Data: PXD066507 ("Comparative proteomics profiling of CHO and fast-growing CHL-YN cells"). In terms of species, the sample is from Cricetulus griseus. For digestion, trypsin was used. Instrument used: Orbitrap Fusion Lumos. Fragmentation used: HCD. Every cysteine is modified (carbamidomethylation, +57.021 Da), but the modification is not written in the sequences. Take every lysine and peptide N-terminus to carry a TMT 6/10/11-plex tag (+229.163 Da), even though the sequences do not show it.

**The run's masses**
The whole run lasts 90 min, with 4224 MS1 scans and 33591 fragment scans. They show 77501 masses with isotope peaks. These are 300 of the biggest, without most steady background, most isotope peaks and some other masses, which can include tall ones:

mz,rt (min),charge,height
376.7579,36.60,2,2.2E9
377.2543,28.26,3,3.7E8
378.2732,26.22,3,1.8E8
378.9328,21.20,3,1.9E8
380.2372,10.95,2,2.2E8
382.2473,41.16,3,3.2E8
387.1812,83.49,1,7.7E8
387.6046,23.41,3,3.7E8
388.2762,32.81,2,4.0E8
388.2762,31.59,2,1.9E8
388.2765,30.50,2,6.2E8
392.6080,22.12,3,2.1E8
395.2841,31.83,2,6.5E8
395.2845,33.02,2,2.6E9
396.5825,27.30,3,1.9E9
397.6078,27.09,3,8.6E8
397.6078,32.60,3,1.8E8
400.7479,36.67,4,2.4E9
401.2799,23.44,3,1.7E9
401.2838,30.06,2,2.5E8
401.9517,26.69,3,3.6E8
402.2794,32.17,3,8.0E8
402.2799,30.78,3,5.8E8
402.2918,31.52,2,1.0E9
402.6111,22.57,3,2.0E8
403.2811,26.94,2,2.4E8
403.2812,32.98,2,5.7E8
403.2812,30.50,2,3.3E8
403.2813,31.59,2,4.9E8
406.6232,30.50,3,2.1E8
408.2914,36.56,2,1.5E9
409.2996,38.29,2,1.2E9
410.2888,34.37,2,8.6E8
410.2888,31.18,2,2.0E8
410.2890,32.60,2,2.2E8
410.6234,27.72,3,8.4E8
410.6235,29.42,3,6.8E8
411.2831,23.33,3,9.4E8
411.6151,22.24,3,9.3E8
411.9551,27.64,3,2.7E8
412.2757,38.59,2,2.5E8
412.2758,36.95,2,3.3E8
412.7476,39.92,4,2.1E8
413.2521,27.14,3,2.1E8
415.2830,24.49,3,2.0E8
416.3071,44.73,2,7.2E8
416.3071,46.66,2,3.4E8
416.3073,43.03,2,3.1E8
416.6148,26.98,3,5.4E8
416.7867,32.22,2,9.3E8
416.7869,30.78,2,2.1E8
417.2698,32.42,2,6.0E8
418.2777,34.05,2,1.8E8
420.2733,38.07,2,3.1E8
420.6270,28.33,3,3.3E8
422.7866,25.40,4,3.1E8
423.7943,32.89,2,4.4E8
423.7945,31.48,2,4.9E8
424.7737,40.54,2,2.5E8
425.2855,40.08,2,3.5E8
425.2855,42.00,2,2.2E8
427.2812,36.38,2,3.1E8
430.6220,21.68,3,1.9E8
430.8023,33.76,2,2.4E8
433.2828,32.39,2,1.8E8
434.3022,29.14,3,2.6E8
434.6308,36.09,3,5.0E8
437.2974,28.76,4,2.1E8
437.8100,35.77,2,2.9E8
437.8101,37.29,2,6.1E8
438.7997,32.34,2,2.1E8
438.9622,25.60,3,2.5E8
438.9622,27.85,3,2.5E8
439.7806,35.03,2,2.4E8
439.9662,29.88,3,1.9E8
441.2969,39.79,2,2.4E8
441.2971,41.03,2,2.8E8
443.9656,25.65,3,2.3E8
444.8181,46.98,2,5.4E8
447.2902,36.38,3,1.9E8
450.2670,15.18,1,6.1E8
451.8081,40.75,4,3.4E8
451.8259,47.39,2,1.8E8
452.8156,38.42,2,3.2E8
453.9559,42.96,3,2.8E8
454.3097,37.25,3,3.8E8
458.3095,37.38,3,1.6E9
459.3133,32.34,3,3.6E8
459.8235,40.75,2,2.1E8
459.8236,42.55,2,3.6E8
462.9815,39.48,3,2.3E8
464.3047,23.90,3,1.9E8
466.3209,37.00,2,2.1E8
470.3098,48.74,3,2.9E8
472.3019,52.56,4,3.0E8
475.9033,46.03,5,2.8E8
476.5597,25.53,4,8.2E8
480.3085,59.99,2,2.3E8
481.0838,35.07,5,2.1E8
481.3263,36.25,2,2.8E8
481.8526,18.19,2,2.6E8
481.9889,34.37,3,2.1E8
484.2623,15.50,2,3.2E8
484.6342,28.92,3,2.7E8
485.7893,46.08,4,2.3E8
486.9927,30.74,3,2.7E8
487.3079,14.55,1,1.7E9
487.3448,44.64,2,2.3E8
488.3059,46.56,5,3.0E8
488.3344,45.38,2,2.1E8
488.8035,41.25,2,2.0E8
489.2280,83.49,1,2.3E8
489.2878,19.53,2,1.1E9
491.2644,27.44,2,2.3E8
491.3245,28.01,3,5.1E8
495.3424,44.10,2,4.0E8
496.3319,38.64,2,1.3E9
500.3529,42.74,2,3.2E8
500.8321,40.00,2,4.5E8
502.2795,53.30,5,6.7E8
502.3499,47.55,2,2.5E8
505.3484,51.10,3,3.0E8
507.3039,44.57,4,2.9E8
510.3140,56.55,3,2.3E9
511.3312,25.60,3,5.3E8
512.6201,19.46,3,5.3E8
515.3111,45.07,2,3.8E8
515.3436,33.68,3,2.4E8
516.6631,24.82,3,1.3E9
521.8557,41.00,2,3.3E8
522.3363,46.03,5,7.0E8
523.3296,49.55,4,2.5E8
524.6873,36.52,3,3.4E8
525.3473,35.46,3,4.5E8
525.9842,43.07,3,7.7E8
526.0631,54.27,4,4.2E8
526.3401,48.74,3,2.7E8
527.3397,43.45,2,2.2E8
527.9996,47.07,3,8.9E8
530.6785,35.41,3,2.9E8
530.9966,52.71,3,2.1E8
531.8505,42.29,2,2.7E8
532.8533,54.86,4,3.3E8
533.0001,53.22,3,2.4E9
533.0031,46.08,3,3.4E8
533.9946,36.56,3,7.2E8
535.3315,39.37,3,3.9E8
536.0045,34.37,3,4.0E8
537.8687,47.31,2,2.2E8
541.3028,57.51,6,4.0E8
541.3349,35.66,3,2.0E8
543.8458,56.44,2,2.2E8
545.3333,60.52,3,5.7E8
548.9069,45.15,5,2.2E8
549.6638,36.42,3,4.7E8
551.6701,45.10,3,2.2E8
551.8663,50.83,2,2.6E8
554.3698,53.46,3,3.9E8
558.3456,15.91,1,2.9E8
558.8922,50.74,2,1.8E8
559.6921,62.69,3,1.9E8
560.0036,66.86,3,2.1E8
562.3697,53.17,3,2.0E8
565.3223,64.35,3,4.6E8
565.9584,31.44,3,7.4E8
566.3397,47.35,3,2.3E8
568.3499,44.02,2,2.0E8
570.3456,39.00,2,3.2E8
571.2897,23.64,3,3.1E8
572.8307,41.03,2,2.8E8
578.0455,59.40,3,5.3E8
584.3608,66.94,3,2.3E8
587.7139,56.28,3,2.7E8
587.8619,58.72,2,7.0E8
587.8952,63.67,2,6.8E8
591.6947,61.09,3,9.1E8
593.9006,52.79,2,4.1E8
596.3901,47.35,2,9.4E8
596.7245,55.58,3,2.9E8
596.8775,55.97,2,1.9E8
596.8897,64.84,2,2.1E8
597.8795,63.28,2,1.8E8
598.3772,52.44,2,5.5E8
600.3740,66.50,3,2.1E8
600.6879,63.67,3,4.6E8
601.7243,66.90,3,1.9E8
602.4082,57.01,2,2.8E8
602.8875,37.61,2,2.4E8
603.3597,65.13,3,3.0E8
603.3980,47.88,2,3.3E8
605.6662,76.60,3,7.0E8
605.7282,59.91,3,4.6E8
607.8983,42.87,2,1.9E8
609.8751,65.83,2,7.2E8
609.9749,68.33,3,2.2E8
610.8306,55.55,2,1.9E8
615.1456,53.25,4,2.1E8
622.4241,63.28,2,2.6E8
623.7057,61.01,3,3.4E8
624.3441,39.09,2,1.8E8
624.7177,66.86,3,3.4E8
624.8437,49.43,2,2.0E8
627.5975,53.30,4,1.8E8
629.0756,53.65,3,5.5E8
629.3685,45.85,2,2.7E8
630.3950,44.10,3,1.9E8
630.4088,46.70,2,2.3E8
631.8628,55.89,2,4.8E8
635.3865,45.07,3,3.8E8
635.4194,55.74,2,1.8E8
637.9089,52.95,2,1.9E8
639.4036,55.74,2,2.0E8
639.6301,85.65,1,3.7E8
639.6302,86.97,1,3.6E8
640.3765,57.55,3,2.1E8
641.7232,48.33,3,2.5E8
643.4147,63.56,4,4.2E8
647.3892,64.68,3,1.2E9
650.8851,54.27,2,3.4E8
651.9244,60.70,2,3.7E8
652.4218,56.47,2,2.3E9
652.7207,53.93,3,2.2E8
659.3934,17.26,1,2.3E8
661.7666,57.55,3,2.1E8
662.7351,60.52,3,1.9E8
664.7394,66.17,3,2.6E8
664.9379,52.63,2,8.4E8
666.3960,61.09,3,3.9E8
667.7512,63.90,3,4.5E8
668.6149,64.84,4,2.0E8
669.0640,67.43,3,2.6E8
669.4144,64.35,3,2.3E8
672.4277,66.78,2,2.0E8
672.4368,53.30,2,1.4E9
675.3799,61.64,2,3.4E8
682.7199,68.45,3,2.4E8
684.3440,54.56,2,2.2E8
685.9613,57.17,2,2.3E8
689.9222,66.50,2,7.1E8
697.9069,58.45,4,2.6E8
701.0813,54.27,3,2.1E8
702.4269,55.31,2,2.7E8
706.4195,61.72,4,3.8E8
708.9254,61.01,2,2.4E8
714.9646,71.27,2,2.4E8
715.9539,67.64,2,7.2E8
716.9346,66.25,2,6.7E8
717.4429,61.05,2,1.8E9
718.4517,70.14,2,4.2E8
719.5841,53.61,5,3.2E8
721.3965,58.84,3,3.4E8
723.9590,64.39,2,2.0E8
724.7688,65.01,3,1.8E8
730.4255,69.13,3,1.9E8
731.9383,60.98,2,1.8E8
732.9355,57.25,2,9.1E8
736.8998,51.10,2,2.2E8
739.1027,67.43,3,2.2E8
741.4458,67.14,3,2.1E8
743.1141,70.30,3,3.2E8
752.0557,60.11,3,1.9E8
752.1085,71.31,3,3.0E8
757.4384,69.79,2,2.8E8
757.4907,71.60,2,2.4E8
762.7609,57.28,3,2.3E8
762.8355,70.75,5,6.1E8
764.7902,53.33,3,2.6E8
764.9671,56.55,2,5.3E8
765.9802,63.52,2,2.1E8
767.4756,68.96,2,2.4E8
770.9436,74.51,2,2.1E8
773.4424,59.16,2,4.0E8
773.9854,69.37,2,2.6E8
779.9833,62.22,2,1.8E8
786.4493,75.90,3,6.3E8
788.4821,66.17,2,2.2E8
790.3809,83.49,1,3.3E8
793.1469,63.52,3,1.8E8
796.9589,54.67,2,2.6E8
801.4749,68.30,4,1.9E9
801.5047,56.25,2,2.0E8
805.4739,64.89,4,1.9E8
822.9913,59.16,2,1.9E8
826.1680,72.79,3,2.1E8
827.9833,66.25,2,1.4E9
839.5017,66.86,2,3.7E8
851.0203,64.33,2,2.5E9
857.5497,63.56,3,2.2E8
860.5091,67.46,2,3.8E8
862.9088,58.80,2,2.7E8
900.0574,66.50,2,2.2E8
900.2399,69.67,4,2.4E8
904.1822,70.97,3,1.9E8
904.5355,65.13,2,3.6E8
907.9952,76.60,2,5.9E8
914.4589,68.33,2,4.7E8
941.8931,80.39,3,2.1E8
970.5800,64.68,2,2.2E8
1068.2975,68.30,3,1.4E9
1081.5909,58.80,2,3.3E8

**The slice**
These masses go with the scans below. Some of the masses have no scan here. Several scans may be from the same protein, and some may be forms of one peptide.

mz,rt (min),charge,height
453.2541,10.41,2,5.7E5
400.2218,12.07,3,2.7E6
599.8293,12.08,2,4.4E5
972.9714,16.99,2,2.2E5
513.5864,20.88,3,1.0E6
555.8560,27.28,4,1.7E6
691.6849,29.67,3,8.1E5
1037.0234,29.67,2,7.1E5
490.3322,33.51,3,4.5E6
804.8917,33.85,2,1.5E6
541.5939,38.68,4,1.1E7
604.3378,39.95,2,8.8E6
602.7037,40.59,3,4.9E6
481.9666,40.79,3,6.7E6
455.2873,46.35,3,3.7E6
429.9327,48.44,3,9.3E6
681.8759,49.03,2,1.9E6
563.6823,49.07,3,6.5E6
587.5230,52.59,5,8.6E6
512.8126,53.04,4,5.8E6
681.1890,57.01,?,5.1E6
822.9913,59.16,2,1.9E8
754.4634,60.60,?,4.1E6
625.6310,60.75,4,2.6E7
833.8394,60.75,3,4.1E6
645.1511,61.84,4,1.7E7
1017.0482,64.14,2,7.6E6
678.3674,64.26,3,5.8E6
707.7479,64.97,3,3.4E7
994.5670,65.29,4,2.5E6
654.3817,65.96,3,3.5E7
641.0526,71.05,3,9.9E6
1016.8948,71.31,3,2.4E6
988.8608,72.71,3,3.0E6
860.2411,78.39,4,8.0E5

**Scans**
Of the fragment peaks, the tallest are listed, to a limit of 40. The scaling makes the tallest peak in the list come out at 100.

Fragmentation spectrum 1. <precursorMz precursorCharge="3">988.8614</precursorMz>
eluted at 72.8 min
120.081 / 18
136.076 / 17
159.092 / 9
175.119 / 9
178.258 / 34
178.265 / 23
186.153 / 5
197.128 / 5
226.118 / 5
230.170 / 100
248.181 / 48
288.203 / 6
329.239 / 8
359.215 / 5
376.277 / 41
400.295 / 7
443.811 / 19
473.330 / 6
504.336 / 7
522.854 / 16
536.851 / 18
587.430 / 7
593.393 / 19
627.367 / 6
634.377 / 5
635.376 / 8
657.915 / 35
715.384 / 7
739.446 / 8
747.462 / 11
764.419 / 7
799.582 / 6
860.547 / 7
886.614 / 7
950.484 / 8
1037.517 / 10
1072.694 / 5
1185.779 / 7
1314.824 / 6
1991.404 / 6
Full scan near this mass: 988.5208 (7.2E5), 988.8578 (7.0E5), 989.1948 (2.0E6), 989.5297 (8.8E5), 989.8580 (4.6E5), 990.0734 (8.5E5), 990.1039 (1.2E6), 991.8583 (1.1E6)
Fragment annotation:
- 376.277: y1
- 504.336: y2
- 635.376: y3
- 764.419: y4
- 950.484: y6
- 1037.517: y7
- 587.430: b1
- 799.582: b3
- 400.295: b3^2
- 886.614: b4
- 443.811: b4^2
- 1072.694: b5
- 536.851: b5^2
- 1185.779: b6
- 593.393: b6^2
- 1314.824: b7
- 657.915: b7^2
- 739.446: b8^2
- 120.081: Imm-F
- 136.076: Imm-Y
- 159.092: Imm-W
- 230.170: intact tag
Sequences that fit:
1. KIVSWLEYESSFSGEEMQK (confidence 99%)

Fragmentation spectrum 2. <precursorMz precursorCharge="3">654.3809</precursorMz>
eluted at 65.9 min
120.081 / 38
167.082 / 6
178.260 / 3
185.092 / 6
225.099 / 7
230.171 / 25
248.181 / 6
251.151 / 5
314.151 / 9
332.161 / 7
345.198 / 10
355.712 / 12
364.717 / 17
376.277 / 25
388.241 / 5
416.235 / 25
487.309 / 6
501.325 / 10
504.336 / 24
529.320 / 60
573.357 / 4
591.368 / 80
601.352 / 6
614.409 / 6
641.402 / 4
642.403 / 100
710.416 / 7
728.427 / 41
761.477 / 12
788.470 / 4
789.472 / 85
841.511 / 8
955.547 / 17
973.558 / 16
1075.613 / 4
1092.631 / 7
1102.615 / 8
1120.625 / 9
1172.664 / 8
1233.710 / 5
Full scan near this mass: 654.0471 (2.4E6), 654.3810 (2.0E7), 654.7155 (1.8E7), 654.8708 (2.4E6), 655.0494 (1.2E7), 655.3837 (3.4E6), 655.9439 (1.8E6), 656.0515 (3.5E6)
Fragment annotation:
- 376.277: y1
- 504.336: y2
- 591.368: y3
- 728.427: y4
- 364.717: y4^2
- 841.511: y5
- 1075.613: y7
- 1172.664: y8
- 345.198: b1
- 416.235: b2
- 529.320: b3
- 642.403: b4
- 789.472: b5
- 973.558: b7
- 1120.625: b8
- 1233.710: b9
- 487.309: y2-17
- 573.357: y3-18
- 710.416: y4-18
- 355.712: y4-18^2
- 955.547: b7-18
- 1102.615: b8-18
- 388.241: a2
- 501.325: a3
- 614.409: a4
- 761.477: a5
- 1092.631: a8
- 167.082: int PS-18
- 185.092: int PS
- 225.099: int HS
- 251.151: int IH
- 314.151: int FPS-18
- 332.161: int FPS
- 120.081: Imm-F
- 230.171: intact tag
Sequences that fit:
1. DAILFPSFIHSQK (confidence 65%)
2. DALLFPSFIHSQK (confidence 30%)
The sequence fits with Ile and with Leu.

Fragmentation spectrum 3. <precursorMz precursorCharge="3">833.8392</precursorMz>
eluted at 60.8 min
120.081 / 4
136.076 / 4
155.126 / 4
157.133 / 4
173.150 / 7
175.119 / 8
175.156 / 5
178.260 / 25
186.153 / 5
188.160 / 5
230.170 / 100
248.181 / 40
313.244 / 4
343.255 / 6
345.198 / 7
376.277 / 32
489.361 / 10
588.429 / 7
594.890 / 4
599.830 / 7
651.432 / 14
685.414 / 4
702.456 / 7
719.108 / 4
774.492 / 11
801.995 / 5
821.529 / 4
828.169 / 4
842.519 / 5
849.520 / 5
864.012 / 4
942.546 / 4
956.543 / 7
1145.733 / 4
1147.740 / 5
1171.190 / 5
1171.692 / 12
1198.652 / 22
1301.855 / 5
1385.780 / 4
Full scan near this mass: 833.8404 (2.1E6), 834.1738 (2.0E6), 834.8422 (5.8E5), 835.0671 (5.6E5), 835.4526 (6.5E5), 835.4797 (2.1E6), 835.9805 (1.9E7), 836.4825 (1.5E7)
Fragment annotation:
- 376.277: y1
- 489.361: y2
- 588.429: y3
- 774.492: y5
- 594.890: y7^2
- 1301.855: y8
- 651.432: y8^2
- 719.108: y13^3
- 345.198: b1
- 702.456: b2
- 849.520: b3
- 1198.652: b6
- 599.830: b6^2
- 956.543: b11^2
- 821.529: a3
- 828.169: precursor-17^3
- 120.081: Imm-F
- 230.170: intact tag
Sequences that fit:
1. DKFSFDLGKGEVIK (confidence 99%)

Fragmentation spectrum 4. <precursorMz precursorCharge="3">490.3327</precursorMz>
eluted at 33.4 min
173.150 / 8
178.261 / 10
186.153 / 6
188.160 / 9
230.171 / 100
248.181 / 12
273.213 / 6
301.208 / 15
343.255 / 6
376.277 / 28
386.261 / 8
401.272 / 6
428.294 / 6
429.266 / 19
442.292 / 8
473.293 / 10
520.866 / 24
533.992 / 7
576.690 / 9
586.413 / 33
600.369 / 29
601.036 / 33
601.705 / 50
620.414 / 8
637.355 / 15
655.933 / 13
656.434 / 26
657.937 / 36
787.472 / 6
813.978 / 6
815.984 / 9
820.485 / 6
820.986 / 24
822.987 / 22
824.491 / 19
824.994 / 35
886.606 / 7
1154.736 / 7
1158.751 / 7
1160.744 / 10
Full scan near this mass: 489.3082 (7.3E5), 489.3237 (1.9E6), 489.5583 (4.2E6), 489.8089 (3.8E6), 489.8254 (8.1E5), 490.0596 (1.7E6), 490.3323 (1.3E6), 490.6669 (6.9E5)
Fragment annotation:
- 376.277: y1
- 586.413: y3
- 520.866: y5^2
- 301.208: b1
- 429.266: b2
- 442.292: b4^2
- 273.213: a1
- 401.272: a2
- 230.171: intact tag
Sequences that fit:
1. AQPKPLK (confidence 85%)

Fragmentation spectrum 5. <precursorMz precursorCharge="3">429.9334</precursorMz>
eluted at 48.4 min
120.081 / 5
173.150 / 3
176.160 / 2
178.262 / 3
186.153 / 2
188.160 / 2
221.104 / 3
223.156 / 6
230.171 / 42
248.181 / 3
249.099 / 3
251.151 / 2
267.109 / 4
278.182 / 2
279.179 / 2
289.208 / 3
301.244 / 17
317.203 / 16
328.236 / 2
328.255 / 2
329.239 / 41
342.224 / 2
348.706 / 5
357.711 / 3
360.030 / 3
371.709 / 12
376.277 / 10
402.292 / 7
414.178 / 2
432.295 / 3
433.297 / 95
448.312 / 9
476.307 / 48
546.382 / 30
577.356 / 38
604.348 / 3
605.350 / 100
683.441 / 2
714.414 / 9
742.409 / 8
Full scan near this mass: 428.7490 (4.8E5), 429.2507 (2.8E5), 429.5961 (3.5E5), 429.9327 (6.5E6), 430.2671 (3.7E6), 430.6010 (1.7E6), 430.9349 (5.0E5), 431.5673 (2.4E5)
Fragment annotation:
- 376.277: y1
- 433.297: y2
- 546.382: y3
- 683.441: y4
- 342.224: y4^2
- 329.239: b1
- 476.307: b2
- 605.350: b3
- 742.409: b4
- 371.709: b4^2
- 301.244: a1
- 448.312: a2
- 577.356: a3
- 714.414: a4
- 223.156: int HI-28
- 249.099: int EH-18
- 251.151: int HI
- 267.109: int EH
- 414.178: int FEH
- 120.081: Imm-F
- 230.171: intact tag
Sequences that fit:
1. VFEHIGK (confidence 99%)

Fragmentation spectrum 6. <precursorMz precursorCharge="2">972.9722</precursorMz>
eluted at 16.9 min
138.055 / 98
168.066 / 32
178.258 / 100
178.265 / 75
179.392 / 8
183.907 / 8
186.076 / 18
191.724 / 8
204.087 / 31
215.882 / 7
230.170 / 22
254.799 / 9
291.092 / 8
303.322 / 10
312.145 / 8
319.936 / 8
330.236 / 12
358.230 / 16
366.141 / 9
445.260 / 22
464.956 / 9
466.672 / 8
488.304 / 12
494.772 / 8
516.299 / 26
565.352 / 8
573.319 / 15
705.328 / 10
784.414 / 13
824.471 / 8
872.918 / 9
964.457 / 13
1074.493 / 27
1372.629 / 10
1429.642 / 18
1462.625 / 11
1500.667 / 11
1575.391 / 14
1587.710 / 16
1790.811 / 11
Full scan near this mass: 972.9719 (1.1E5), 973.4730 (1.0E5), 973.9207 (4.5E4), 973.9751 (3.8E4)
Fragment annotation:
- 705.328: y9
- 1074.493: y14
- 1372.629: y17
- 1429.642: y18
- 1500.667: y19
- 1587.710: y20
- 358.230: b1
- 445.260: b2
- 516.299: b3
- 573.319: b4
- 784.414: b6
- 330.236: a1
- 488.304: a3
- 964.457: precursor-17^2
- 230.170: intact tag
Sequences that fit:
1. QSAGPNSPTGGGGGGGSGGTR (confidence 90%)

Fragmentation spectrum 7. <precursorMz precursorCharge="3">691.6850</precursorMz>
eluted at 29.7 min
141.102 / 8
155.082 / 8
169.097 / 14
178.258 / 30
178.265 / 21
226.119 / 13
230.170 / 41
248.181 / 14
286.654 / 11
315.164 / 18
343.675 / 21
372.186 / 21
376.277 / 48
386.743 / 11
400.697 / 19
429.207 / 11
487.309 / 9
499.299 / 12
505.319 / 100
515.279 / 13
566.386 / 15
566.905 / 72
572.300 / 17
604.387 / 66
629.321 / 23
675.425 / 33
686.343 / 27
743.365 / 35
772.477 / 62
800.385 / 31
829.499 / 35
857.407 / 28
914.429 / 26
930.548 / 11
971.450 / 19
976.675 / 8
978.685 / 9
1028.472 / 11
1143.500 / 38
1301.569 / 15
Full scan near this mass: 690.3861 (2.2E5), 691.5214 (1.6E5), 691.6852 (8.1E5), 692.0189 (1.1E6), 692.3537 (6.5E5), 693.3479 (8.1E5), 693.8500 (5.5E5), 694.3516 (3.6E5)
Fragment annotation:
- 376.277: y1
- 505.319: y2
- 604.387: y3
- 675.425: y4
- 772.477: y5
- 386.743: y5^2
- 829.499: y6
- 930.548: y7
- 515.279: b5
- 572.300: b6
- 629.321: b7
- 686.343: b8
- 743.365: b9
- 800.385: b10
- 857.407: b11
- 914.429: b12
- 971.450: b13
- 1028.472: b14
- 1143.500: b15
- 1301.569: b17
- 487.309: y2-18
- 141.102: int PA-28
- 155.082: int GP
- 169.097: int PA
- 226.119: int GPA
- 230.170: intact tag
Sequences that fit:
1. GGGGGGGGGGGGGGDTGPAVEK (confidence 99%)

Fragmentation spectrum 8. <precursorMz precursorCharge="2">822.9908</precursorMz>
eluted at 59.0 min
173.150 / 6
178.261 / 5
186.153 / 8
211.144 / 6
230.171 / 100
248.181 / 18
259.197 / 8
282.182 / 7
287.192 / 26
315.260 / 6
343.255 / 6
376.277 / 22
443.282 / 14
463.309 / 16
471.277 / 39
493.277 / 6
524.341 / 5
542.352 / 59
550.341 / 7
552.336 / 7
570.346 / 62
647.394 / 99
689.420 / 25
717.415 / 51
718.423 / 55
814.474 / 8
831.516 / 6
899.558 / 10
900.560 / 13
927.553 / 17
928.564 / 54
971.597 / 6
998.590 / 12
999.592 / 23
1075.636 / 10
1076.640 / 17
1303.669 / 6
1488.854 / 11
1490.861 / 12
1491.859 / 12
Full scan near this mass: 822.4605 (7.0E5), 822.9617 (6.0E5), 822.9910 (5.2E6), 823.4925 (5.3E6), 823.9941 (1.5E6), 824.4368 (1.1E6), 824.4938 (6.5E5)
Fragment annotation:
- 376.277: y1
- 343.255: b1
- 315.260: a1
- 814.474: precursor-17^2
- 230.171: intact tag
Sequences that fit:
1. IMQETGVPALK (confidence 50%)

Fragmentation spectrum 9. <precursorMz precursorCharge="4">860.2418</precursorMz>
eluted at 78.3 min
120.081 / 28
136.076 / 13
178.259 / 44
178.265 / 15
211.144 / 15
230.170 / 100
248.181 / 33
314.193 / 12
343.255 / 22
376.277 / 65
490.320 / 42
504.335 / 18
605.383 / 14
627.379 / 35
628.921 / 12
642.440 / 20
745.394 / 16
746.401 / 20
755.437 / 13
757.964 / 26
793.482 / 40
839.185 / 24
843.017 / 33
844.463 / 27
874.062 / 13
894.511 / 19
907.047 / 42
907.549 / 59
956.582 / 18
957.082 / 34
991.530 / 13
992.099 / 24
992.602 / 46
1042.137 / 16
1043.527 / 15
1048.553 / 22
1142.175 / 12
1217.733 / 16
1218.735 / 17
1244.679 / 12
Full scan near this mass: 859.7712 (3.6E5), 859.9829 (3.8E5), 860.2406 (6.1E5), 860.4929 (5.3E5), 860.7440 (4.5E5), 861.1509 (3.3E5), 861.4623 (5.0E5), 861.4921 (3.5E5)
Fragment annotation:
- 376.277: y1
- 490.320: y2
- 627.379: y3
- 314.193: y3^2
- 755.437: y4
- 1043.527: y6
- 343.255: b1
- 642.440: b4
- 628.921: b8^2
- 757.964: b10^2
- 793.482: b11^2
- 843.017: b12^2
- 907.047: b13^2
- 956.582: b14^2
- 992.099: b15^2
- 230.170: intact tag
- 907.549: b13^2 iso1
- 957.082: b14^2 iso1
- 992.602: b15^2 iso1
Sequences that fit:
1. IVSLLSGKEEAVQVAVAELCQQHNK (confidence 99%)
Likely co-fragmented peptide: LTGEDVFGITVPLITSTTGAK [z=3] - y3 504.335, y4 605.383, b5 745.394, b6 844.463, y7 894.511, b7 991.530, b8 1048.553, y10 1217.733

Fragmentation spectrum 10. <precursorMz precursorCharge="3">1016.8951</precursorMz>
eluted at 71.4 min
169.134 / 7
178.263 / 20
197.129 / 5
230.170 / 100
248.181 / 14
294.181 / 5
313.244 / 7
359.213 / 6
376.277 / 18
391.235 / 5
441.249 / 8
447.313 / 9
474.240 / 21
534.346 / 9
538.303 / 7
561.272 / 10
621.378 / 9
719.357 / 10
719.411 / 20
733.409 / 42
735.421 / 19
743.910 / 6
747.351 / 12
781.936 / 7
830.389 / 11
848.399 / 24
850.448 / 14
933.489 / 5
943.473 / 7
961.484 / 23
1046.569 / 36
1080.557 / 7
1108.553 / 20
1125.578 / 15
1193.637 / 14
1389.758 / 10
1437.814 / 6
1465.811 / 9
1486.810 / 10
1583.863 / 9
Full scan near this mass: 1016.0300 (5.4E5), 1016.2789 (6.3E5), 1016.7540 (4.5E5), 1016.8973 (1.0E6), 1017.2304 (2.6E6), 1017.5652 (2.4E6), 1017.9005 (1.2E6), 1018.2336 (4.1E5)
Fragment annotation:
- 376.277: y1
- 447.313: y2
- 534.346: y3
- 621.378: y4
- 735.421: y5
- 850.448: y6
- 1046.569: y8
- 1193.637: y9
- 1389.758: y11
- 1486.810: y12
- 743.910: y12^2
- 1583.863: y13
- 359.213: b1
- 474.240: b2
- 561.272: b3
- 747.351: b4
- 848.399: b5
- 961.484: b6
- 1108.553: b7
- 1465.811: b8
- 733.409: b8^2
- 781.936: b9^2
- 830.389: b5-18
- 943.473: b6-18
- 719.357: a4
- 933.489: a6
- 1080.557: a7
- 1437.814: a8
- 169.134: int PV-28
- 197.129: int PV
- 294.181: int PPV
- 391.235: int PPPV
- 441.249: int PPVF
- 538.303: int PPPVF
- 230.170: intact tag
Sequences that fit:
1. EDSWTLFKPPPVFPVDNSSAK (confidence 99%)

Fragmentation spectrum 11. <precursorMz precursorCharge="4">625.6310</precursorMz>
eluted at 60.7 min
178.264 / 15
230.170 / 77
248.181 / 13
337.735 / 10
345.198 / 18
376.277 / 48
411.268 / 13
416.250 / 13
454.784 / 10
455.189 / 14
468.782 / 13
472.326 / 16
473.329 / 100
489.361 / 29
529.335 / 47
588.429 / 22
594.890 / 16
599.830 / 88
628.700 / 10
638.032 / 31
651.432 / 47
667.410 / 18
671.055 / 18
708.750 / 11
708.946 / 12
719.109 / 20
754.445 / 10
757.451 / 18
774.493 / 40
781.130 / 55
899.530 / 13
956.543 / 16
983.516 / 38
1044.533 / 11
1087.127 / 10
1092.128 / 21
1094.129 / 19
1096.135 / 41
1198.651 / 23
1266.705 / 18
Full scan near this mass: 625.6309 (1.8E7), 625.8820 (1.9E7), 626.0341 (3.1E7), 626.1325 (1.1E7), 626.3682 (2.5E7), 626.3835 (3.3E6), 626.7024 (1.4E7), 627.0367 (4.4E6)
Same neutral mass as scan 3, at another charge and at about the same time. Shared peaks include scan 3's b11^2, y1, y2, y3, y5, y7^2, y8^2 and y13^3.
Fragment annotation:
- 376.277: y1
- 489.361: y2
- 588.429: y3
- 774.493: y5
- 594.890: y7^2
- 651.432: y8^2
- 708.946: y9^2
- 899.530: y12^2
- 719.109: y13^3
- 345.198: b1
- 468.782: b4^2
- 1198.651: b6
- 599.830: b6^2
- 956.543: b11^2
- 638.032: b11^3
- 671.055: b12^3
- 708.750: b13^3
- 230.170: intact tag
Sequences that fit:
1. DKFSFDLGKGEVIK (confidence 99%)
Likely co-fragmented peptide: WLPQNDLLGHPK [z=3] - y2 473.329, b2 529.335, y4 667.410, b4 754.445, b6 983.516, b9 1266.705

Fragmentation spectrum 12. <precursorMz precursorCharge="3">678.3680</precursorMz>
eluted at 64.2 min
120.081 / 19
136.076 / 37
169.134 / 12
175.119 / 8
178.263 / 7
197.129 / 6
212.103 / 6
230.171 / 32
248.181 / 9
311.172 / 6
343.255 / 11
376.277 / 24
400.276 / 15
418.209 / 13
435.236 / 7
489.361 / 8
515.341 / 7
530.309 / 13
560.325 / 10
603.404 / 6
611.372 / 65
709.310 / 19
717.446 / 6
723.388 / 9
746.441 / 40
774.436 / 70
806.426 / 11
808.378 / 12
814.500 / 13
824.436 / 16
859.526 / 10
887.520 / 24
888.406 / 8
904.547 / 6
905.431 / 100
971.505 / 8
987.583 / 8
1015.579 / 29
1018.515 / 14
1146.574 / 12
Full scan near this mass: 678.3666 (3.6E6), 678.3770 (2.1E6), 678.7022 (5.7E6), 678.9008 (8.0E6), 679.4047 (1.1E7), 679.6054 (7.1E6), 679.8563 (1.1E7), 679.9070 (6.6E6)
Fragment annotation:
- 175.119: y1
- 435.236: y3
- 709.310: y5
- 808.378: y6
- 905.431: y7
- 1018.515: y8
- 1146.574: y9
- 343.255: b1
- 400.276: b2
- 611.372: b4
- 774.436: b5
- 887.520: b6
- 1015.579: b7
- 418.209: y3-17
- 888.406: y7-17
- 746.441: a5
- 859.526: a6
- 987.583: a7
- 169.134: int PV-28
- 197.129: int PV
- 212.103: int PN
- 311.172: int PVN
- 136.076: Imm-Y
- 230.171: intact tag
Sequences that fit:
1. LGPNYLQIPVNCPYR (confidence 99%)
Likely co-fragmented peptide: TGTAYTFFTPNNIK [z=3] - y1 376.277, y2 489.361, b4 560.325, y3 603.404, y4 717.446, b5 723.388, y5 814.500, b6 824.436, b7 971.505

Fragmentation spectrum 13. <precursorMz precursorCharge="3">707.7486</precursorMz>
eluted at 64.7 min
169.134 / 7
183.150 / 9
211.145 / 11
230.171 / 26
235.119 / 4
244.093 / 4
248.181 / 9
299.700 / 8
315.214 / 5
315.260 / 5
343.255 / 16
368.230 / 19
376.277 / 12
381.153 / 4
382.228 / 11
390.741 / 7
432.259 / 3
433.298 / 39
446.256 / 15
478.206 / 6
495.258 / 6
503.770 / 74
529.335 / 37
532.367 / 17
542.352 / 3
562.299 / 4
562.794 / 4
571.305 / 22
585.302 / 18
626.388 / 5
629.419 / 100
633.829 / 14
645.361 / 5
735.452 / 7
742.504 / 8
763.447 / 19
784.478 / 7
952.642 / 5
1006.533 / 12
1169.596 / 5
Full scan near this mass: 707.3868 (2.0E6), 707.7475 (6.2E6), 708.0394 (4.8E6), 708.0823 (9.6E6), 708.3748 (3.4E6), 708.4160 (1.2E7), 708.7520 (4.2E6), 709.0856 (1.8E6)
Fragment annotation:
- 376.277: y1
- 433.298: y2
- 532.367: y3
- 629.419: y4
- 315.214: y4^2
- 742.504: y5
- 952.642: y7
- 343.255: b1
- 529.335: b2
- 626.388: b3
- 763.447: b4
- 382.228: b4^2
- 446.256: b5^2
- 1006.533: b6
- 503.770: b6^2
- 1169.596: b7
- 585.302: b7^2
- 633.829: b8^2
- 495.258: b6-17^2
- 315.260: a1
- 735.452: a4
- 183.150: int PL-28
- 211.145: int PL
- 235.119: int PH
- 244.093: int QD
- 381.153: int HQD
- 478.206: int PHQD
- 230.171: intact tag
Sequences that fit:
1. IWPHQDYPLIPVGK (confidence 99%)

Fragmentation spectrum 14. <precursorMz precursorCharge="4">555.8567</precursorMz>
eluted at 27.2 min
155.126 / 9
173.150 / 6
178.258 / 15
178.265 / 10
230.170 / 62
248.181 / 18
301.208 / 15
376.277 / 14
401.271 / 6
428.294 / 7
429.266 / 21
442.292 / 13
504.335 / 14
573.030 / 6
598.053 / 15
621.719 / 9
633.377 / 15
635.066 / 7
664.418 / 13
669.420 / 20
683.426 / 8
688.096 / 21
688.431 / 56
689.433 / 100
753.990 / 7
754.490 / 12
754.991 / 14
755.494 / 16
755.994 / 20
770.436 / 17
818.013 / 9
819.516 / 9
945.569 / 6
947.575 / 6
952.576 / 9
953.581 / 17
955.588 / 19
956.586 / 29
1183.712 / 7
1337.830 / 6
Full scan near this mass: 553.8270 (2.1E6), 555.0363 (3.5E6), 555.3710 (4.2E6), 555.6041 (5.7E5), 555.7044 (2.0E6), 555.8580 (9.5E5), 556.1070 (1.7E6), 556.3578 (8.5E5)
Relative to scan 4, this peptide measures about 751.42 Da heavier. The peaks in common include scan 4's b1, b2, b4^2 and y1. Shifted by that mass: that scan's y3 to 1337.830 (y7 here).
Fragment annotation:
- 376.277: y1
- 504.335: y2
- 633.377: y3
- 770.436: y4
- 1337.830: y7
- 669.420: y7^2
- 598.053: y9^3
- 301.208: b1
- 429.266: b2
- 442.292: b4^2
- 573.030: b9^3
- 401.271: a2
- 230.170: intact tag
Sequences that fit:
1. AQPKPLKHEQK (confidence 99%)

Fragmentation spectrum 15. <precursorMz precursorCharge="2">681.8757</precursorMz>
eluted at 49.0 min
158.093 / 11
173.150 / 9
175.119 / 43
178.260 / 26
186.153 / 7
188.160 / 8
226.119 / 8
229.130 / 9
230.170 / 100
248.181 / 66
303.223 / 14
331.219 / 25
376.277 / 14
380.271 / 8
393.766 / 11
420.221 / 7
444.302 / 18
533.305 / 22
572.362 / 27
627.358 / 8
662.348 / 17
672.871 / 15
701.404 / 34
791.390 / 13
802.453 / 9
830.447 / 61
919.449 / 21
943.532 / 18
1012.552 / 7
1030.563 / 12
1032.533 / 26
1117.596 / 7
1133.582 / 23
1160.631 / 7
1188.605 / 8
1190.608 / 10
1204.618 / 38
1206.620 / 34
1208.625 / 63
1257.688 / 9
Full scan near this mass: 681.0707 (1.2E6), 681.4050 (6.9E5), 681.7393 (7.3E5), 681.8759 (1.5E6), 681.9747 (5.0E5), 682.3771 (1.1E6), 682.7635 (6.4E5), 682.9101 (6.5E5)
Fragment annotation:
- 175.119: y1
- 420.221: y4
- 533.305: y5
- 662.348: y6
- 791.390: y7
- 919.449: y8
- 1032.533: y9
- 331.219: b1
- 444.302: b2
- 572.362: b3
- 701.404: b4
- 830.447: b5
- 943.532: b6
- 1030.563: b7
- 1117.596: b8
- 158.093: y1-17
- 229.130: y2-17
- 1012.552: b7-18
- 303.223: a1
- 802.453: a5
- 672.871: precursor-18^2
- 230.170: intact tag
Sequences that fit:
1. TLQEELSSAR (confidence 99%)

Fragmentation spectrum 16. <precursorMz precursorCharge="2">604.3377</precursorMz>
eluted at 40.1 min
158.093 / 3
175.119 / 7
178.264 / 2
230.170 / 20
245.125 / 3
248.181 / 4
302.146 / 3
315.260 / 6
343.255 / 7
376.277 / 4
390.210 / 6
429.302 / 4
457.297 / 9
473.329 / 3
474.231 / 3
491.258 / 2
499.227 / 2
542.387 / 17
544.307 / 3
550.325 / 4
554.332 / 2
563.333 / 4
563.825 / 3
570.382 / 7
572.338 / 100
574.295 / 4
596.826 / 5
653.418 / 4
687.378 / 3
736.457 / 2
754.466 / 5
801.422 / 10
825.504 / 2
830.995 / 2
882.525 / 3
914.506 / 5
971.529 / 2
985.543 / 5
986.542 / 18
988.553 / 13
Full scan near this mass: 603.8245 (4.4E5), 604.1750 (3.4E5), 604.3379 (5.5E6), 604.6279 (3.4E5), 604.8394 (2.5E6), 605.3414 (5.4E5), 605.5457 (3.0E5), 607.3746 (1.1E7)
Fragment annotation:
- 175.119: y1
- 390.210: y4
- 491.258: y5
- 343.255: b1
- 457.297: b2
- 570.382: b3
- 158.093: y1-17
- 245.125: y2-17
- 302.146: y3-17
- 474.231: y5-17
- 574.295: y6-64
- 687.378: y7-64
- 801.422: y8-64
- 653.418: b4-64
- 754.466: b5-64
- 825.504: b6-64
- 882.525: b7-64
- 315.260: a1
- 429.302: a2
- 542.387: a3
- 572.338: precursor-64^2
- 230.170: intact tag
Sequences that fit:
1. LNIM(ox)TAGSR (confidence 99%)

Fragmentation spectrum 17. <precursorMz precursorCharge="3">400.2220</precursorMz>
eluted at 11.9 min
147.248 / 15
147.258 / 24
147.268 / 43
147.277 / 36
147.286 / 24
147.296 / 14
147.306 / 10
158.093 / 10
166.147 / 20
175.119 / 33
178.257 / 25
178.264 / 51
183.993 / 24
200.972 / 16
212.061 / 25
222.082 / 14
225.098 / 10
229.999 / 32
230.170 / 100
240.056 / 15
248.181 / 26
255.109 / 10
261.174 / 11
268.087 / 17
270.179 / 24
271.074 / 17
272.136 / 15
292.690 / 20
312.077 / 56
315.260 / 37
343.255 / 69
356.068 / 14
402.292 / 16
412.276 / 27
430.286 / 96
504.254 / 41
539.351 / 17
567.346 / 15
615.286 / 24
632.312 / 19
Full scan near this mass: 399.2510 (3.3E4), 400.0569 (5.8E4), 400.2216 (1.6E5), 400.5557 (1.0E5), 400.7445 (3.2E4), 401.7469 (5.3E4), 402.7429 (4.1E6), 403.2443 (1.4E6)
Fragment annotation:
- 175.119: y1
- 504.254: y4
- 632.312: y5
- 343.255: b1
- 430.286: b2
- 567.346: b3
- 158.093: y1-17
- 272.136: y2-17
- 615.286: y5-17
- 412.276: b2-18
- 315.260: a1
- 402.292: a2
- 539.351: a3
- 230.170: intact tag
Sequences that fit:
1. ISHQSQNR (confidence 99%)

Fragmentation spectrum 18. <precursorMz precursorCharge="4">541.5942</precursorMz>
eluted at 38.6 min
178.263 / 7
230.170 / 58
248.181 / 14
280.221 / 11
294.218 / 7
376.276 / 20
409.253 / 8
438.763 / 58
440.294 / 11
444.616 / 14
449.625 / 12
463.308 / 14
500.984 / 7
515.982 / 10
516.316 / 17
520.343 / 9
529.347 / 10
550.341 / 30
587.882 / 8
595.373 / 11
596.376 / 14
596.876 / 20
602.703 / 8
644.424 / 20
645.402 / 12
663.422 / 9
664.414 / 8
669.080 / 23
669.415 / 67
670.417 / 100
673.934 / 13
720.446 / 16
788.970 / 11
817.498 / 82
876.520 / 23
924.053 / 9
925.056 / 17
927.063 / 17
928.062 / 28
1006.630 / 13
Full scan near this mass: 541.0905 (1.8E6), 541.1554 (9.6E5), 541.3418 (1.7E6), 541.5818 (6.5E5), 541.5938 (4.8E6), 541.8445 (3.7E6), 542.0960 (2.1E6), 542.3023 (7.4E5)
Fragment annotation:
- 376.276: y1
- 463.308: y2
- 550.341: y3
- 663.422: y4
- 720.446: y5
- 817.498: y6
- 409.253: y6^2
- 587.882: y7^2
- 644.424: y8^2
- 788.970: y11^2
- 294.218: b1^2
- 876.520: b4
- 438.763: b4^2
- 673.934: b6^2
- 449.625: b6^3
- 500.984: b8^3
- 230.170: intact tag
Sequences that fit:
1. KSSDIKPGLSSK (confidence 99%)

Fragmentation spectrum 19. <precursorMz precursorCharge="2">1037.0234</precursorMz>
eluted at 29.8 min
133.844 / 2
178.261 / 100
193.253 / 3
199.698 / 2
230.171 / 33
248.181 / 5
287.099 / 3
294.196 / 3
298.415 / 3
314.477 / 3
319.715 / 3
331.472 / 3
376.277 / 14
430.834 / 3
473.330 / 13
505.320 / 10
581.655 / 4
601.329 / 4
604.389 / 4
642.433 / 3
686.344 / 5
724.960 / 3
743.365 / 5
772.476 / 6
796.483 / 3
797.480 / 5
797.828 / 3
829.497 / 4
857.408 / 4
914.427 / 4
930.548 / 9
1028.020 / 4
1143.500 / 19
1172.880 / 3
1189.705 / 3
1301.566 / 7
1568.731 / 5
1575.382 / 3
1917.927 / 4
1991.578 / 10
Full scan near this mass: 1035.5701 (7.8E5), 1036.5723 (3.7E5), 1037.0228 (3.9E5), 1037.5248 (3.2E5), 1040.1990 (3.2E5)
The same neutral mass as scan 7, in a different charge state and at about the same time. The peaks in common include scan 7's b15, b17, y1, y2, y3, y5, y6 and y7.
Fragment annotation:
- 376.277: y1
- 505.320: y2
- 604.389: y3
- 772.476: y5
- 829.497: y6
- 930.548: y7
- 686.344: b8
- 743.365: b9
- 857.408: b11
- 914.427: b12
- 1143.500: b15
- 1301.566: b17
- 1568.731: b20
- 1028.020: precursor-18^2
- 287.099: int GGGD
- 230.171: intact tag
Sequences that fit:
1. GGGGGGGGGGGGGGDTGPAVEK (confidence 90%)

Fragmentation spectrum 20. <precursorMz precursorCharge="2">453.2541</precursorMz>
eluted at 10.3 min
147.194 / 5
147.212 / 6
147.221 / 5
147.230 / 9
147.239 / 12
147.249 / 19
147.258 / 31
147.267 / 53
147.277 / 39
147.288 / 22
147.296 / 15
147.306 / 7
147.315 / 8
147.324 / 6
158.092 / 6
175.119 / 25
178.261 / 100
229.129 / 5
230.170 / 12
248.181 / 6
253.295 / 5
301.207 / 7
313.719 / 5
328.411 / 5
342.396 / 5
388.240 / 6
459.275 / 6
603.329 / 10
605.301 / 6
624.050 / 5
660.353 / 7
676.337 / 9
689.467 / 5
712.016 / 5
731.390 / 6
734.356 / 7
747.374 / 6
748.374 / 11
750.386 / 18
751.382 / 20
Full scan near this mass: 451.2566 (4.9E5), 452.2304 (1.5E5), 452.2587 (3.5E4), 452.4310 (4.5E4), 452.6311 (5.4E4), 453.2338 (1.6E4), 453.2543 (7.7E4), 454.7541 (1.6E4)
Fragment annotation:
- 175.119: y1
- 605.301: y7
- 301.207: b1
- 388.240: b2
- 459.275: b3
- 603.329: b5
- 660.353: b6
- 731.390: b7
- 158.092: y1-17
- 229.129: y2-17
- 230.170: intact tag
Sequences that fit:
1. ASASGGAR (confidence 85%)

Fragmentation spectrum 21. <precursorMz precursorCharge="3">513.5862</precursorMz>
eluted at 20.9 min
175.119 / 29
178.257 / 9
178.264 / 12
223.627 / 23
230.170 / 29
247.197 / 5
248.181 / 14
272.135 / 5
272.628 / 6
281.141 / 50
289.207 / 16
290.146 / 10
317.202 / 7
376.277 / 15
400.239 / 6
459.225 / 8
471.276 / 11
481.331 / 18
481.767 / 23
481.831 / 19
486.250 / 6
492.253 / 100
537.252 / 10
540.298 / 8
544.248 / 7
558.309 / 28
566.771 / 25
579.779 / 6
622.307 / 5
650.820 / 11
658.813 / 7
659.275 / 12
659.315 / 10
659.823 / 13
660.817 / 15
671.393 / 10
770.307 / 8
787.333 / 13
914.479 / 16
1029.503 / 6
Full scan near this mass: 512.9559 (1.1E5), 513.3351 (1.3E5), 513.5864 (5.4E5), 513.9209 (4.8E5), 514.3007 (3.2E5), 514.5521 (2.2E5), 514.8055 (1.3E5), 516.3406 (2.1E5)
Fragment annotation:
- 175.119: y1
- 290.146: y2
- 223.627: y3^2
- 281.141: y4^2
- 459.225: y7^2
- 317.202: b1
- 622.307: b4
- 272.135: y2-18
- 544.248: y4-17
- 272.628: y4-17^2
- 659.275: y5-17
- 787.333: y6-17
- 537.252: y9-18^2
- 289.207: a1
- 230.170: intact tag
Sequences that fit:
1. SMSSLQDDRDR (confidence 65%)
2. SM(ox)ASLQDDRDR (confidence 25%)
More than one sequence is compatible with the scan.

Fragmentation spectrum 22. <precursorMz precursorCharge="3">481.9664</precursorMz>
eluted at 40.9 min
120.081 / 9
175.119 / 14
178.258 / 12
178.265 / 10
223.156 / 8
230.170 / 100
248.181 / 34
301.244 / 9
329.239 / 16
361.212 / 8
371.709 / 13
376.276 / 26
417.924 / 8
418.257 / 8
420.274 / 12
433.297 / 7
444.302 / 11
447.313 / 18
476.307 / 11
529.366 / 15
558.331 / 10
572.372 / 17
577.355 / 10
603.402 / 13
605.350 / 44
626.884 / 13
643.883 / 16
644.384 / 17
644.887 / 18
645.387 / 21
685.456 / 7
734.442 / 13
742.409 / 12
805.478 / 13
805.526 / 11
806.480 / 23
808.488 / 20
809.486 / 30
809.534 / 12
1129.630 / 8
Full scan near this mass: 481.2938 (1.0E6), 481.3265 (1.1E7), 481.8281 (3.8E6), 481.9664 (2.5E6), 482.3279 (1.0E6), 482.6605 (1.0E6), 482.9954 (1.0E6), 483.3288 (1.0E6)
Compared with scan 5, this peptide measures about 156.10 Da heavier. Recurring here: that scan's b1, b2, b3, b4 and b4^2. Shifted by that mass, divided by the ion's charge: scan 5's y4^2 to 420.274 (y5^2 here).
Fragment annotation:
- 175.119: y1
- 420.274: y5^2
- 558.331: y7^2
- 329.239: b1
- 476.307: b2
- 605.350: b3
- 742.409: b4
- 371.709: b4^2
- 572.372: y3-17
- 685.456: y4-17
- 301.244: a1
- 577.355: a3
- 120.081: Imm-F
- 230.170: intact tag
Sequences that fit:
1. VFEHIGKR (confidence 99%)

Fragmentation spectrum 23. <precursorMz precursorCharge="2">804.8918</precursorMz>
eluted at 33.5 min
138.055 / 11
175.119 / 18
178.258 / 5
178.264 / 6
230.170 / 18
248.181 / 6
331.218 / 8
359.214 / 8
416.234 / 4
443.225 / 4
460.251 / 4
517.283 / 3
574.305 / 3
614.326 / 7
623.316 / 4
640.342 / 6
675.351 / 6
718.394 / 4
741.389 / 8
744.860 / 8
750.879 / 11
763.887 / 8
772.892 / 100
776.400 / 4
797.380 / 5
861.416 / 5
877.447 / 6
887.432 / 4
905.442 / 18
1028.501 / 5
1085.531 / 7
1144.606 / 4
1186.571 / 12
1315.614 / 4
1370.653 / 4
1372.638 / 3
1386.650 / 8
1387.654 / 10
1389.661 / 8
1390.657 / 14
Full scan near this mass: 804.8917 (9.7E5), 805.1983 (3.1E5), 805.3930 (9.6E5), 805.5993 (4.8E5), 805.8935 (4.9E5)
Fragment annotation:
- 175.119: y1
- 460.251: y4
- 359.214: b1
- 416.234: b2
- 517.283: b3
- 574.305: b4
- 675.351: b5
- 905.442: b7
- 443.225: y4-17
- 640.342: y6-64
- 741.389: y7-64
- 1028.501: y10-64
- 1186.571: y12-64
- 887.432: b7-18
- 1085.531: b9-64
- 331.218: a1
- 877.447: a7
- 772.892: precursor-64^2
- 230.170: intact tag
Sequences that fit:
1. EGTGTETPM(ox)IGDR (confidence 98%)

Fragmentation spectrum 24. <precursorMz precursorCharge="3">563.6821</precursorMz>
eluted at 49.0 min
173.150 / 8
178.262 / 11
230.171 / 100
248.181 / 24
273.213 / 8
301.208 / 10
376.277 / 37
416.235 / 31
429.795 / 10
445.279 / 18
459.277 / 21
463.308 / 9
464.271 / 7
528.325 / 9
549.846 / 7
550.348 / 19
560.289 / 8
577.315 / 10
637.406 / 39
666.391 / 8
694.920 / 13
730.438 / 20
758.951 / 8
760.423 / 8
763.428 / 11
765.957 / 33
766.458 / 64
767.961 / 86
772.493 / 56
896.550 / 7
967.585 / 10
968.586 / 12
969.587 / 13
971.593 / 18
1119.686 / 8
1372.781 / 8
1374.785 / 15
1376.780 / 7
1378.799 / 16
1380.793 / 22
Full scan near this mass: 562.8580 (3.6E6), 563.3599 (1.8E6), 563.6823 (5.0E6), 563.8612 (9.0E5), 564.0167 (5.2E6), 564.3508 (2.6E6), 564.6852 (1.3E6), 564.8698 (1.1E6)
Fragment annotation:
- 376.277: y1
- 772.493: y4
- 637.406: y7^2
- 694.920: y8^2
- 301.208: b1
- 416.235: b2
- 560.289: b4
- 459.277: b5^2
- 273.213: a1
- 230.171: intact tag
Sequences that fit:
1. ADGSKPIWK (confidence 99%)

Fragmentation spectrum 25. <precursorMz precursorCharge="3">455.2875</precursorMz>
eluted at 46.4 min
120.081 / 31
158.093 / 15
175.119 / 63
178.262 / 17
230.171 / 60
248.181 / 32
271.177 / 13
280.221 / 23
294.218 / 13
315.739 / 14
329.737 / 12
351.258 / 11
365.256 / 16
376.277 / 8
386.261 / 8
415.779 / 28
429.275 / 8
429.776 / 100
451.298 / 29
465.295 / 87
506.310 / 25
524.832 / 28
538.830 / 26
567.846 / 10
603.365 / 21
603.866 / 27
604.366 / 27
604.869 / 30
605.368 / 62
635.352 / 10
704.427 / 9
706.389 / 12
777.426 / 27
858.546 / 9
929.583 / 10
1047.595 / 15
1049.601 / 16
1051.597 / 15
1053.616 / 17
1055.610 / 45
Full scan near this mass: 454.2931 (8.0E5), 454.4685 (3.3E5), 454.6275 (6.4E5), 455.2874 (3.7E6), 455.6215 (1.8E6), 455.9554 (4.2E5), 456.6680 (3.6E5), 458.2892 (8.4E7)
Fragment annotation:
- 175.119: y1
- 506.310: y4
- 635.352: y5
- 706.389: y6
- 777.426: y7
- 294.218: b1^2
- 329.737: b2^2
- 365.256: b3^2
- 858.546: b4
- 429.776: b4^2
- 929.583: b5
- 465.295: b5^2
- 538.830: b6^2
- 158.093: y1-17
- 271.177: y2-17
- 120.081: Imm-F
- 230.171: intact tag
Sequences that fit:
1. KAAEAFLR (confidence 99%)

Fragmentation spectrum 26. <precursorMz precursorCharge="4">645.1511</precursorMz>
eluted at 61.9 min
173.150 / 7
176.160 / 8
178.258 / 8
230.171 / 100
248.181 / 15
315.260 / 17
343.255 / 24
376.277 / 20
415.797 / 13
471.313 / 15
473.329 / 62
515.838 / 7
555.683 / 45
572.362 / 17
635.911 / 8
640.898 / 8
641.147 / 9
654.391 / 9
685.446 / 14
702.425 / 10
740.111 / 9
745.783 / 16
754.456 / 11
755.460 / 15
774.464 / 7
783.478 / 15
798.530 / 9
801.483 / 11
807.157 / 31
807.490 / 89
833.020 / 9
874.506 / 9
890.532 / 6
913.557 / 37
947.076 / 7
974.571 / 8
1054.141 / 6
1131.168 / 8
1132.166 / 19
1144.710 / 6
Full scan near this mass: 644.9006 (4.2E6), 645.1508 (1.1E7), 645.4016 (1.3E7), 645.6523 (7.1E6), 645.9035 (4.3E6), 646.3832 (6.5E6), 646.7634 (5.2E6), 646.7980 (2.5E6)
Fragment annotation:
- 376.277: y1
- 473.329: y2
- 415.797: y3^2
- 515.838: y5^2
- 1144.710: y6
- 654.391: y7^2
- 833.020: y8^2
- 555.683: y8^3
- 890.532: y9^2
- 947.076: y10^2
- 1054.141: y12^2
- 745.783: y13^3
- 343.255: b1
- 471.313: b2
- 572.362: b3
- 685.446: b4
- 798.530: b5
- 913.557: b6
- 635.911: b7^2
- 774.464: b9^2
- 874.506: b11^2
- 702.425: b12^3
- 315.260: a1
- 640.898: precursor-17^4
- 230.171: intact tag
- 641.147: precursor-17^4 iso1
Sequences that fit:
1. IQTLLDKYNAEKPK (confidence 99%)

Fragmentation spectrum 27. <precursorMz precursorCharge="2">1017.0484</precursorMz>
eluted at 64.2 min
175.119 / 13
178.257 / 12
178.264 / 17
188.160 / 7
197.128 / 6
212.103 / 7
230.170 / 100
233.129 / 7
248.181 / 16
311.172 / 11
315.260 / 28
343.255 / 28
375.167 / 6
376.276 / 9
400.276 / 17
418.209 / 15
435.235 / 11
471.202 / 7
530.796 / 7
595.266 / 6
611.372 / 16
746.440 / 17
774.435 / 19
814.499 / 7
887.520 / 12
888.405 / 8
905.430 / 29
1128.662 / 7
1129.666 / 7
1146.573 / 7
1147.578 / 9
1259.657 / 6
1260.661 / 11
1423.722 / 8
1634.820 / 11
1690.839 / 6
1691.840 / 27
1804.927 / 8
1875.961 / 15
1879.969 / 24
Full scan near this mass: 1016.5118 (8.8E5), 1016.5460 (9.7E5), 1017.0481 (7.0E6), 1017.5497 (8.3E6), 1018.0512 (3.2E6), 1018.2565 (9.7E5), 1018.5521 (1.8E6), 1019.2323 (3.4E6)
Same neutral mass as scan 12, at another charge and at about the same time. Shared peaks include that scan's b2, b4, b5, b6, y1, y3, y7 and y9.
Fragment annotation:
- 175.119: y1
- 435.235: y3
- 595.266: y4
- 905.430: y7
- 1146.573: y9
- 1259.657: y10
- 1690.839: y14
- 343.255: b1
- 400.276: b2
- 611.372: b4
- 774.435: b5
- 887.520: b6
- 1128.662: b8
- 418.209: y3-17
- 888.405: y7-17
- 315.260: a1
- 746.440: a5
- 311.172: int PVN
- 375.167: int PNY
- 471.202: int PVNC
- 230.170: intact tag
- 1129.666: b8 iso1
- 1147.578: y9 iso1
Sequences that fit:
1. LGPNYLQIPVNCPYR (confidence 99%)

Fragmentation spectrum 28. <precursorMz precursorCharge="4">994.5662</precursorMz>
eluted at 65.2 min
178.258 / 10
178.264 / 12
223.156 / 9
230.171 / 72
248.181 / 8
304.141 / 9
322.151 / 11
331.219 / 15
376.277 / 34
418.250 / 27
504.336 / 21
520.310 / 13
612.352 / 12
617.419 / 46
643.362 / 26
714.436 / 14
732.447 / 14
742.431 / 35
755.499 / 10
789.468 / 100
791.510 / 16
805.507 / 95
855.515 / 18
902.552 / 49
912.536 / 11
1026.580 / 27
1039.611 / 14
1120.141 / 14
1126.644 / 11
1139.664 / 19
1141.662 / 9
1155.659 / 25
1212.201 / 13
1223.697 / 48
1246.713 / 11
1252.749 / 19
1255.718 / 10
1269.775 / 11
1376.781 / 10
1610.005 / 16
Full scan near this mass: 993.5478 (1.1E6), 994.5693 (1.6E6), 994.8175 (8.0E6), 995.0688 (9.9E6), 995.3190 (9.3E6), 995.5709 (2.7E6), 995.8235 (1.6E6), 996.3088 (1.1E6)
Fragment annotation:
- 376.277: y1
- 504.336: y2
- 617.419: y3
- 732.447: y4
- 789.468: y5
- 902.552: y6
- 1039.611: y7
- 520.310: y7^2
- 1126.644: y8
- 1223.697: y9
- 612.352: y9^2
- 331.219: b1
- 418.250: b2
- 643.362: b4
- 742.431: b5
- 855.515: b6
- 912.536: b7
- 1026.580: b8
- 1139.664: b9
- 1252.749: b10
- 1610.005: b11
- 805.507: b11^2
- 1120.141: b18^2
- 1155.659: b19^2
- 1212.201: b20^2
- 1255.718: b21^2
- 1376.781: b23^2
- 714.436: y4-18
- 1246.713: b21-18^2
- 304.141: int PSH-18
- 322.151: int PSH
- 230.171: intact tag
Sequences that fit:
1. TSPQVLGNILKPGTTESGALSLEPSHIGDLQK (confidence 99%)

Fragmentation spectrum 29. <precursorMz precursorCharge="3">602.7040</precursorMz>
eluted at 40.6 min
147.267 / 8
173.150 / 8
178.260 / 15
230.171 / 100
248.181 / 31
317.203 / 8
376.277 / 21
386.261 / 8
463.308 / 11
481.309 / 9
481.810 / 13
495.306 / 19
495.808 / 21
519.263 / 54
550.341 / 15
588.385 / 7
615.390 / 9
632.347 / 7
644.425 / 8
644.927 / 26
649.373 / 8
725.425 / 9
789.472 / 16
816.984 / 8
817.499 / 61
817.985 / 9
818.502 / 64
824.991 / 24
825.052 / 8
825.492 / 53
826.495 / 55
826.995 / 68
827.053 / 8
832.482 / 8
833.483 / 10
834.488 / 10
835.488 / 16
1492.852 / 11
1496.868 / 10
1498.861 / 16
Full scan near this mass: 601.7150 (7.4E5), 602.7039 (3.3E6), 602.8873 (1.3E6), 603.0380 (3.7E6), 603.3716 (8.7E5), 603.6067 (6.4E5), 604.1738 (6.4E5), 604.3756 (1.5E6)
Compared with scan 18, this peptide measures about 357.26 Da lighter. Shared peaks include scan 18's y1, y2, y3, y6 and y8^2. Moved by the same mass, divided by the ion's charge: scan 18's b4 to 519.263 (b3 here), b6^2 to 495.306 (b5^2 here).
Fragment annotation:
- 376.277: y1
- 463.308: y2
- 550.341: y3
- 817.499: y6
- 644.425: y8^2
- 317.203: b1
- 519.263: b3
- 632.347: b4
- 495.306: b5^2
- 230.171: intact tag
- 495.808: b5^2 iso1
- 818.502: y6 iso1
Sequences that fit:
1. SSDIKPGLSSK (confidence 99%)

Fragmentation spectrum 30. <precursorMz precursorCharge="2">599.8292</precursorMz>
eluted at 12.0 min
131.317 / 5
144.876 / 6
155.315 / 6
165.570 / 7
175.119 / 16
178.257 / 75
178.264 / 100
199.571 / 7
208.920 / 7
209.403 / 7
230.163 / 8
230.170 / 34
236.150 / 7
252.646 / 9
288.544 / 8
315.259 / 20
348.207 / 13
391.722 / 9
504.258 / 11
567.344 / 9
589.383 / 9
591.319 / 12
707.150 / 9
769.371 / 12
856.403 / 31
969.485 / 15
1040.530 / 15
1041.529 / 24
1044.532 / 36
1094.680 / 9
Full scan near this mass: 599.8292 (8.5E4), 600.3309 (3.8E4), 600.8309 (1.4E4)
The same neutral mass as scan 17, at another charge and at about the same time. The peaks in common include scan 17's b3, y1 and y4.
Fragment annotation:
- 175.119: y1
- 504.258: y4
- 769.371: y6
- 856.403: y7
- 567.344: b3
- 348.207: b4^2
- 391.722: b5^2
- 315.259: a1
- 591.319: precursor-17^2
- 230.170: intact tag
Sequences that fit:
1. ISHQSQNR (confidence 99%)

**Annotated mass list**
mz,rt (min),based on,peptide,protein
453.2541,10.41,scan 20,ASASGGAR,Zswim8
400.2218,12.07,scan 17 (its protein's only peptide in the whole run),ISHQSQNR,Phpt1 (rests on one peptide)
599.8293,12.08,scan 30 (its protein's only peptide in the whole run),ISHQSQNR,Phpt1 (rests on one peptide)
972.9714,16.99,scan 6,QSAGPNSPTGGGGGGGSGGTR,Zswim8
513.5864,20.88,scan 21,SMSSLQDDRDR (uncertain),-
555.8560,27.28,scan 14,AQPKPLKHEQK,Nuclear FMR1 interacting protein 2 (A0A8C2MPD8)
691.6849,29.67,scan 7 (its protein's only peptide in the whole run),GGGGGGGGGGGGGGDTGPAVEK,Alg9 (rests on one peptide)
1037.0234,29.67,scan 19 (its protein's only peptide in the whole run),GGGGGGGGGGGGGGDTGPAVEK,Alg9 (rests on one peptide)
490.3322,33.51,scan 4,AQPKPLK,Nuclear FMR1 interacting protein 2 (A0A8C2MPD8)
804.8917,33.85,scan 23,EGTGTETPM(ox)IGDR,peptidylprolyl isomerase (A0A8C2MV34)
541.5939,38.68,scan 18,KSSDIKPGLSSK,Nuclear FMR1 interacting protein 2 (A0A8C2MPD8)
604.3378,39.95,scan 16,LNIM(ox)TAGSR,Cat
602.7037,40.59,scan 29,SSDIKPGLSSK,Nuclear FMR1 interacting protein 2 (A0A8C2MPD8)
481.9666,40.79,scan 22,VFEHIGKR,Cat
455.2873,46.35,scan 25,KAAEAFLR,Bms1
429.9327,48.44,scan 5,VFEHIGK,Cat
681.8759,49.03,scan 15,TLQEELSSAR,Golgb1
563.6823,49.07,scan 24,ADGSKPIWK,Nuclear FMR1 interacting protein 2 (A0A8C2MPD8)
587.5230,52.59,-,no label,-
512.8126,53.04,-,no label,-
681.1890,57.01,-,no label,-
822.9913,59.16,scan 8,IMQETGVPALK (uncertain),"Nuclear FMR1 interacting protein 2 (A0A8C2MPD8), if the peptide is right"
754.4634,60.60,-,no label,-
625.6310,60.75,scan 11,DKFSFDLGKGEVIK,peptidylprolyl isomerase (A0A8C2MV34)
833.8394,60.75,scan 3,DKFSFDLGKGEVIK,peptidylprolyl isomerase (A0A8C2MV34)
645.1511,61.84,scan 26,IQTLLDKYNAEKPK,a variant or close relative of Cat
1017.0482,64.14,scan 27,LGPNYLQIPVNCPYR,Cat
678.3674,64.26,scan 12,LGPNYLQIPVNCPYR,Cat
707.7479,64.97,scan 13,IWPHQDYPLIPVGK,Cat
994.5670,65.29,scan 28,TSPQVLGNILKPGTTESGALSLEPSHIGDLQK,Nuclear FMR1 interacting protein 2 (A0A8C2MPD8)
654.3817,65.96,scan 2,DAILFPSFIHSQK (I or L uncertain),Cat
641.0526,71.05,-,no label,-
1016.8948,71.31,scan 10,EDSWTLFKPPPVFPVDNSSAK,Nuclear FMR1 interacting protein 2 (A0A8C2MPD8)
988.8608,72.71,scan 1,KIVSWLEYESSFSGEEMQK,peptidylprolyl isomerase (A0A8C2MV34)
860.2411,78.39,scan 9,IVSLLSGKEEAVQVAVAELCQQHNK,Golgb1

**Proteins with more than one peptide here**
- Scans 1, 3, 11 and 23: 3 peptides of peptidylprolyl isomerase (A0A8C2MV34). These scans cover residues 40-52, 75-88 and 295-313 of its 458 residues.
- Scans 2, 5, 12, 13, 16, 22, 26 and 27: 7 peptides of Catalase (Cat, G3GYY6) or of its close relatives.
- Scans 4, 10, 14, 18, 24, 28 and 29: 7 peptides of Nuclear FMR1 interacting protein 2 (LOC100757378, A0A8C2MPD8). These scans cover residues 78-88, 279-287, 308-319, 337-357 and 577-608 of its 700 residues. Scan 8 may belong here too.
- Scans 6 and 20: 2 peptides of Zinc finger SWIM domain-containing protein 8 isoform X2 (Zswim8, A0A9J7J604). These scans cover residues 47-67 and 1203-1210 of its 1903 residues.
- Scans 9 and 15: 2 peptides of Golgin subfamily B member 1 isoform X11 (Golgb1, A0A9J7JGC2). These scans cover residues 2130-2139 and 3008-3032 of its 3866 residues.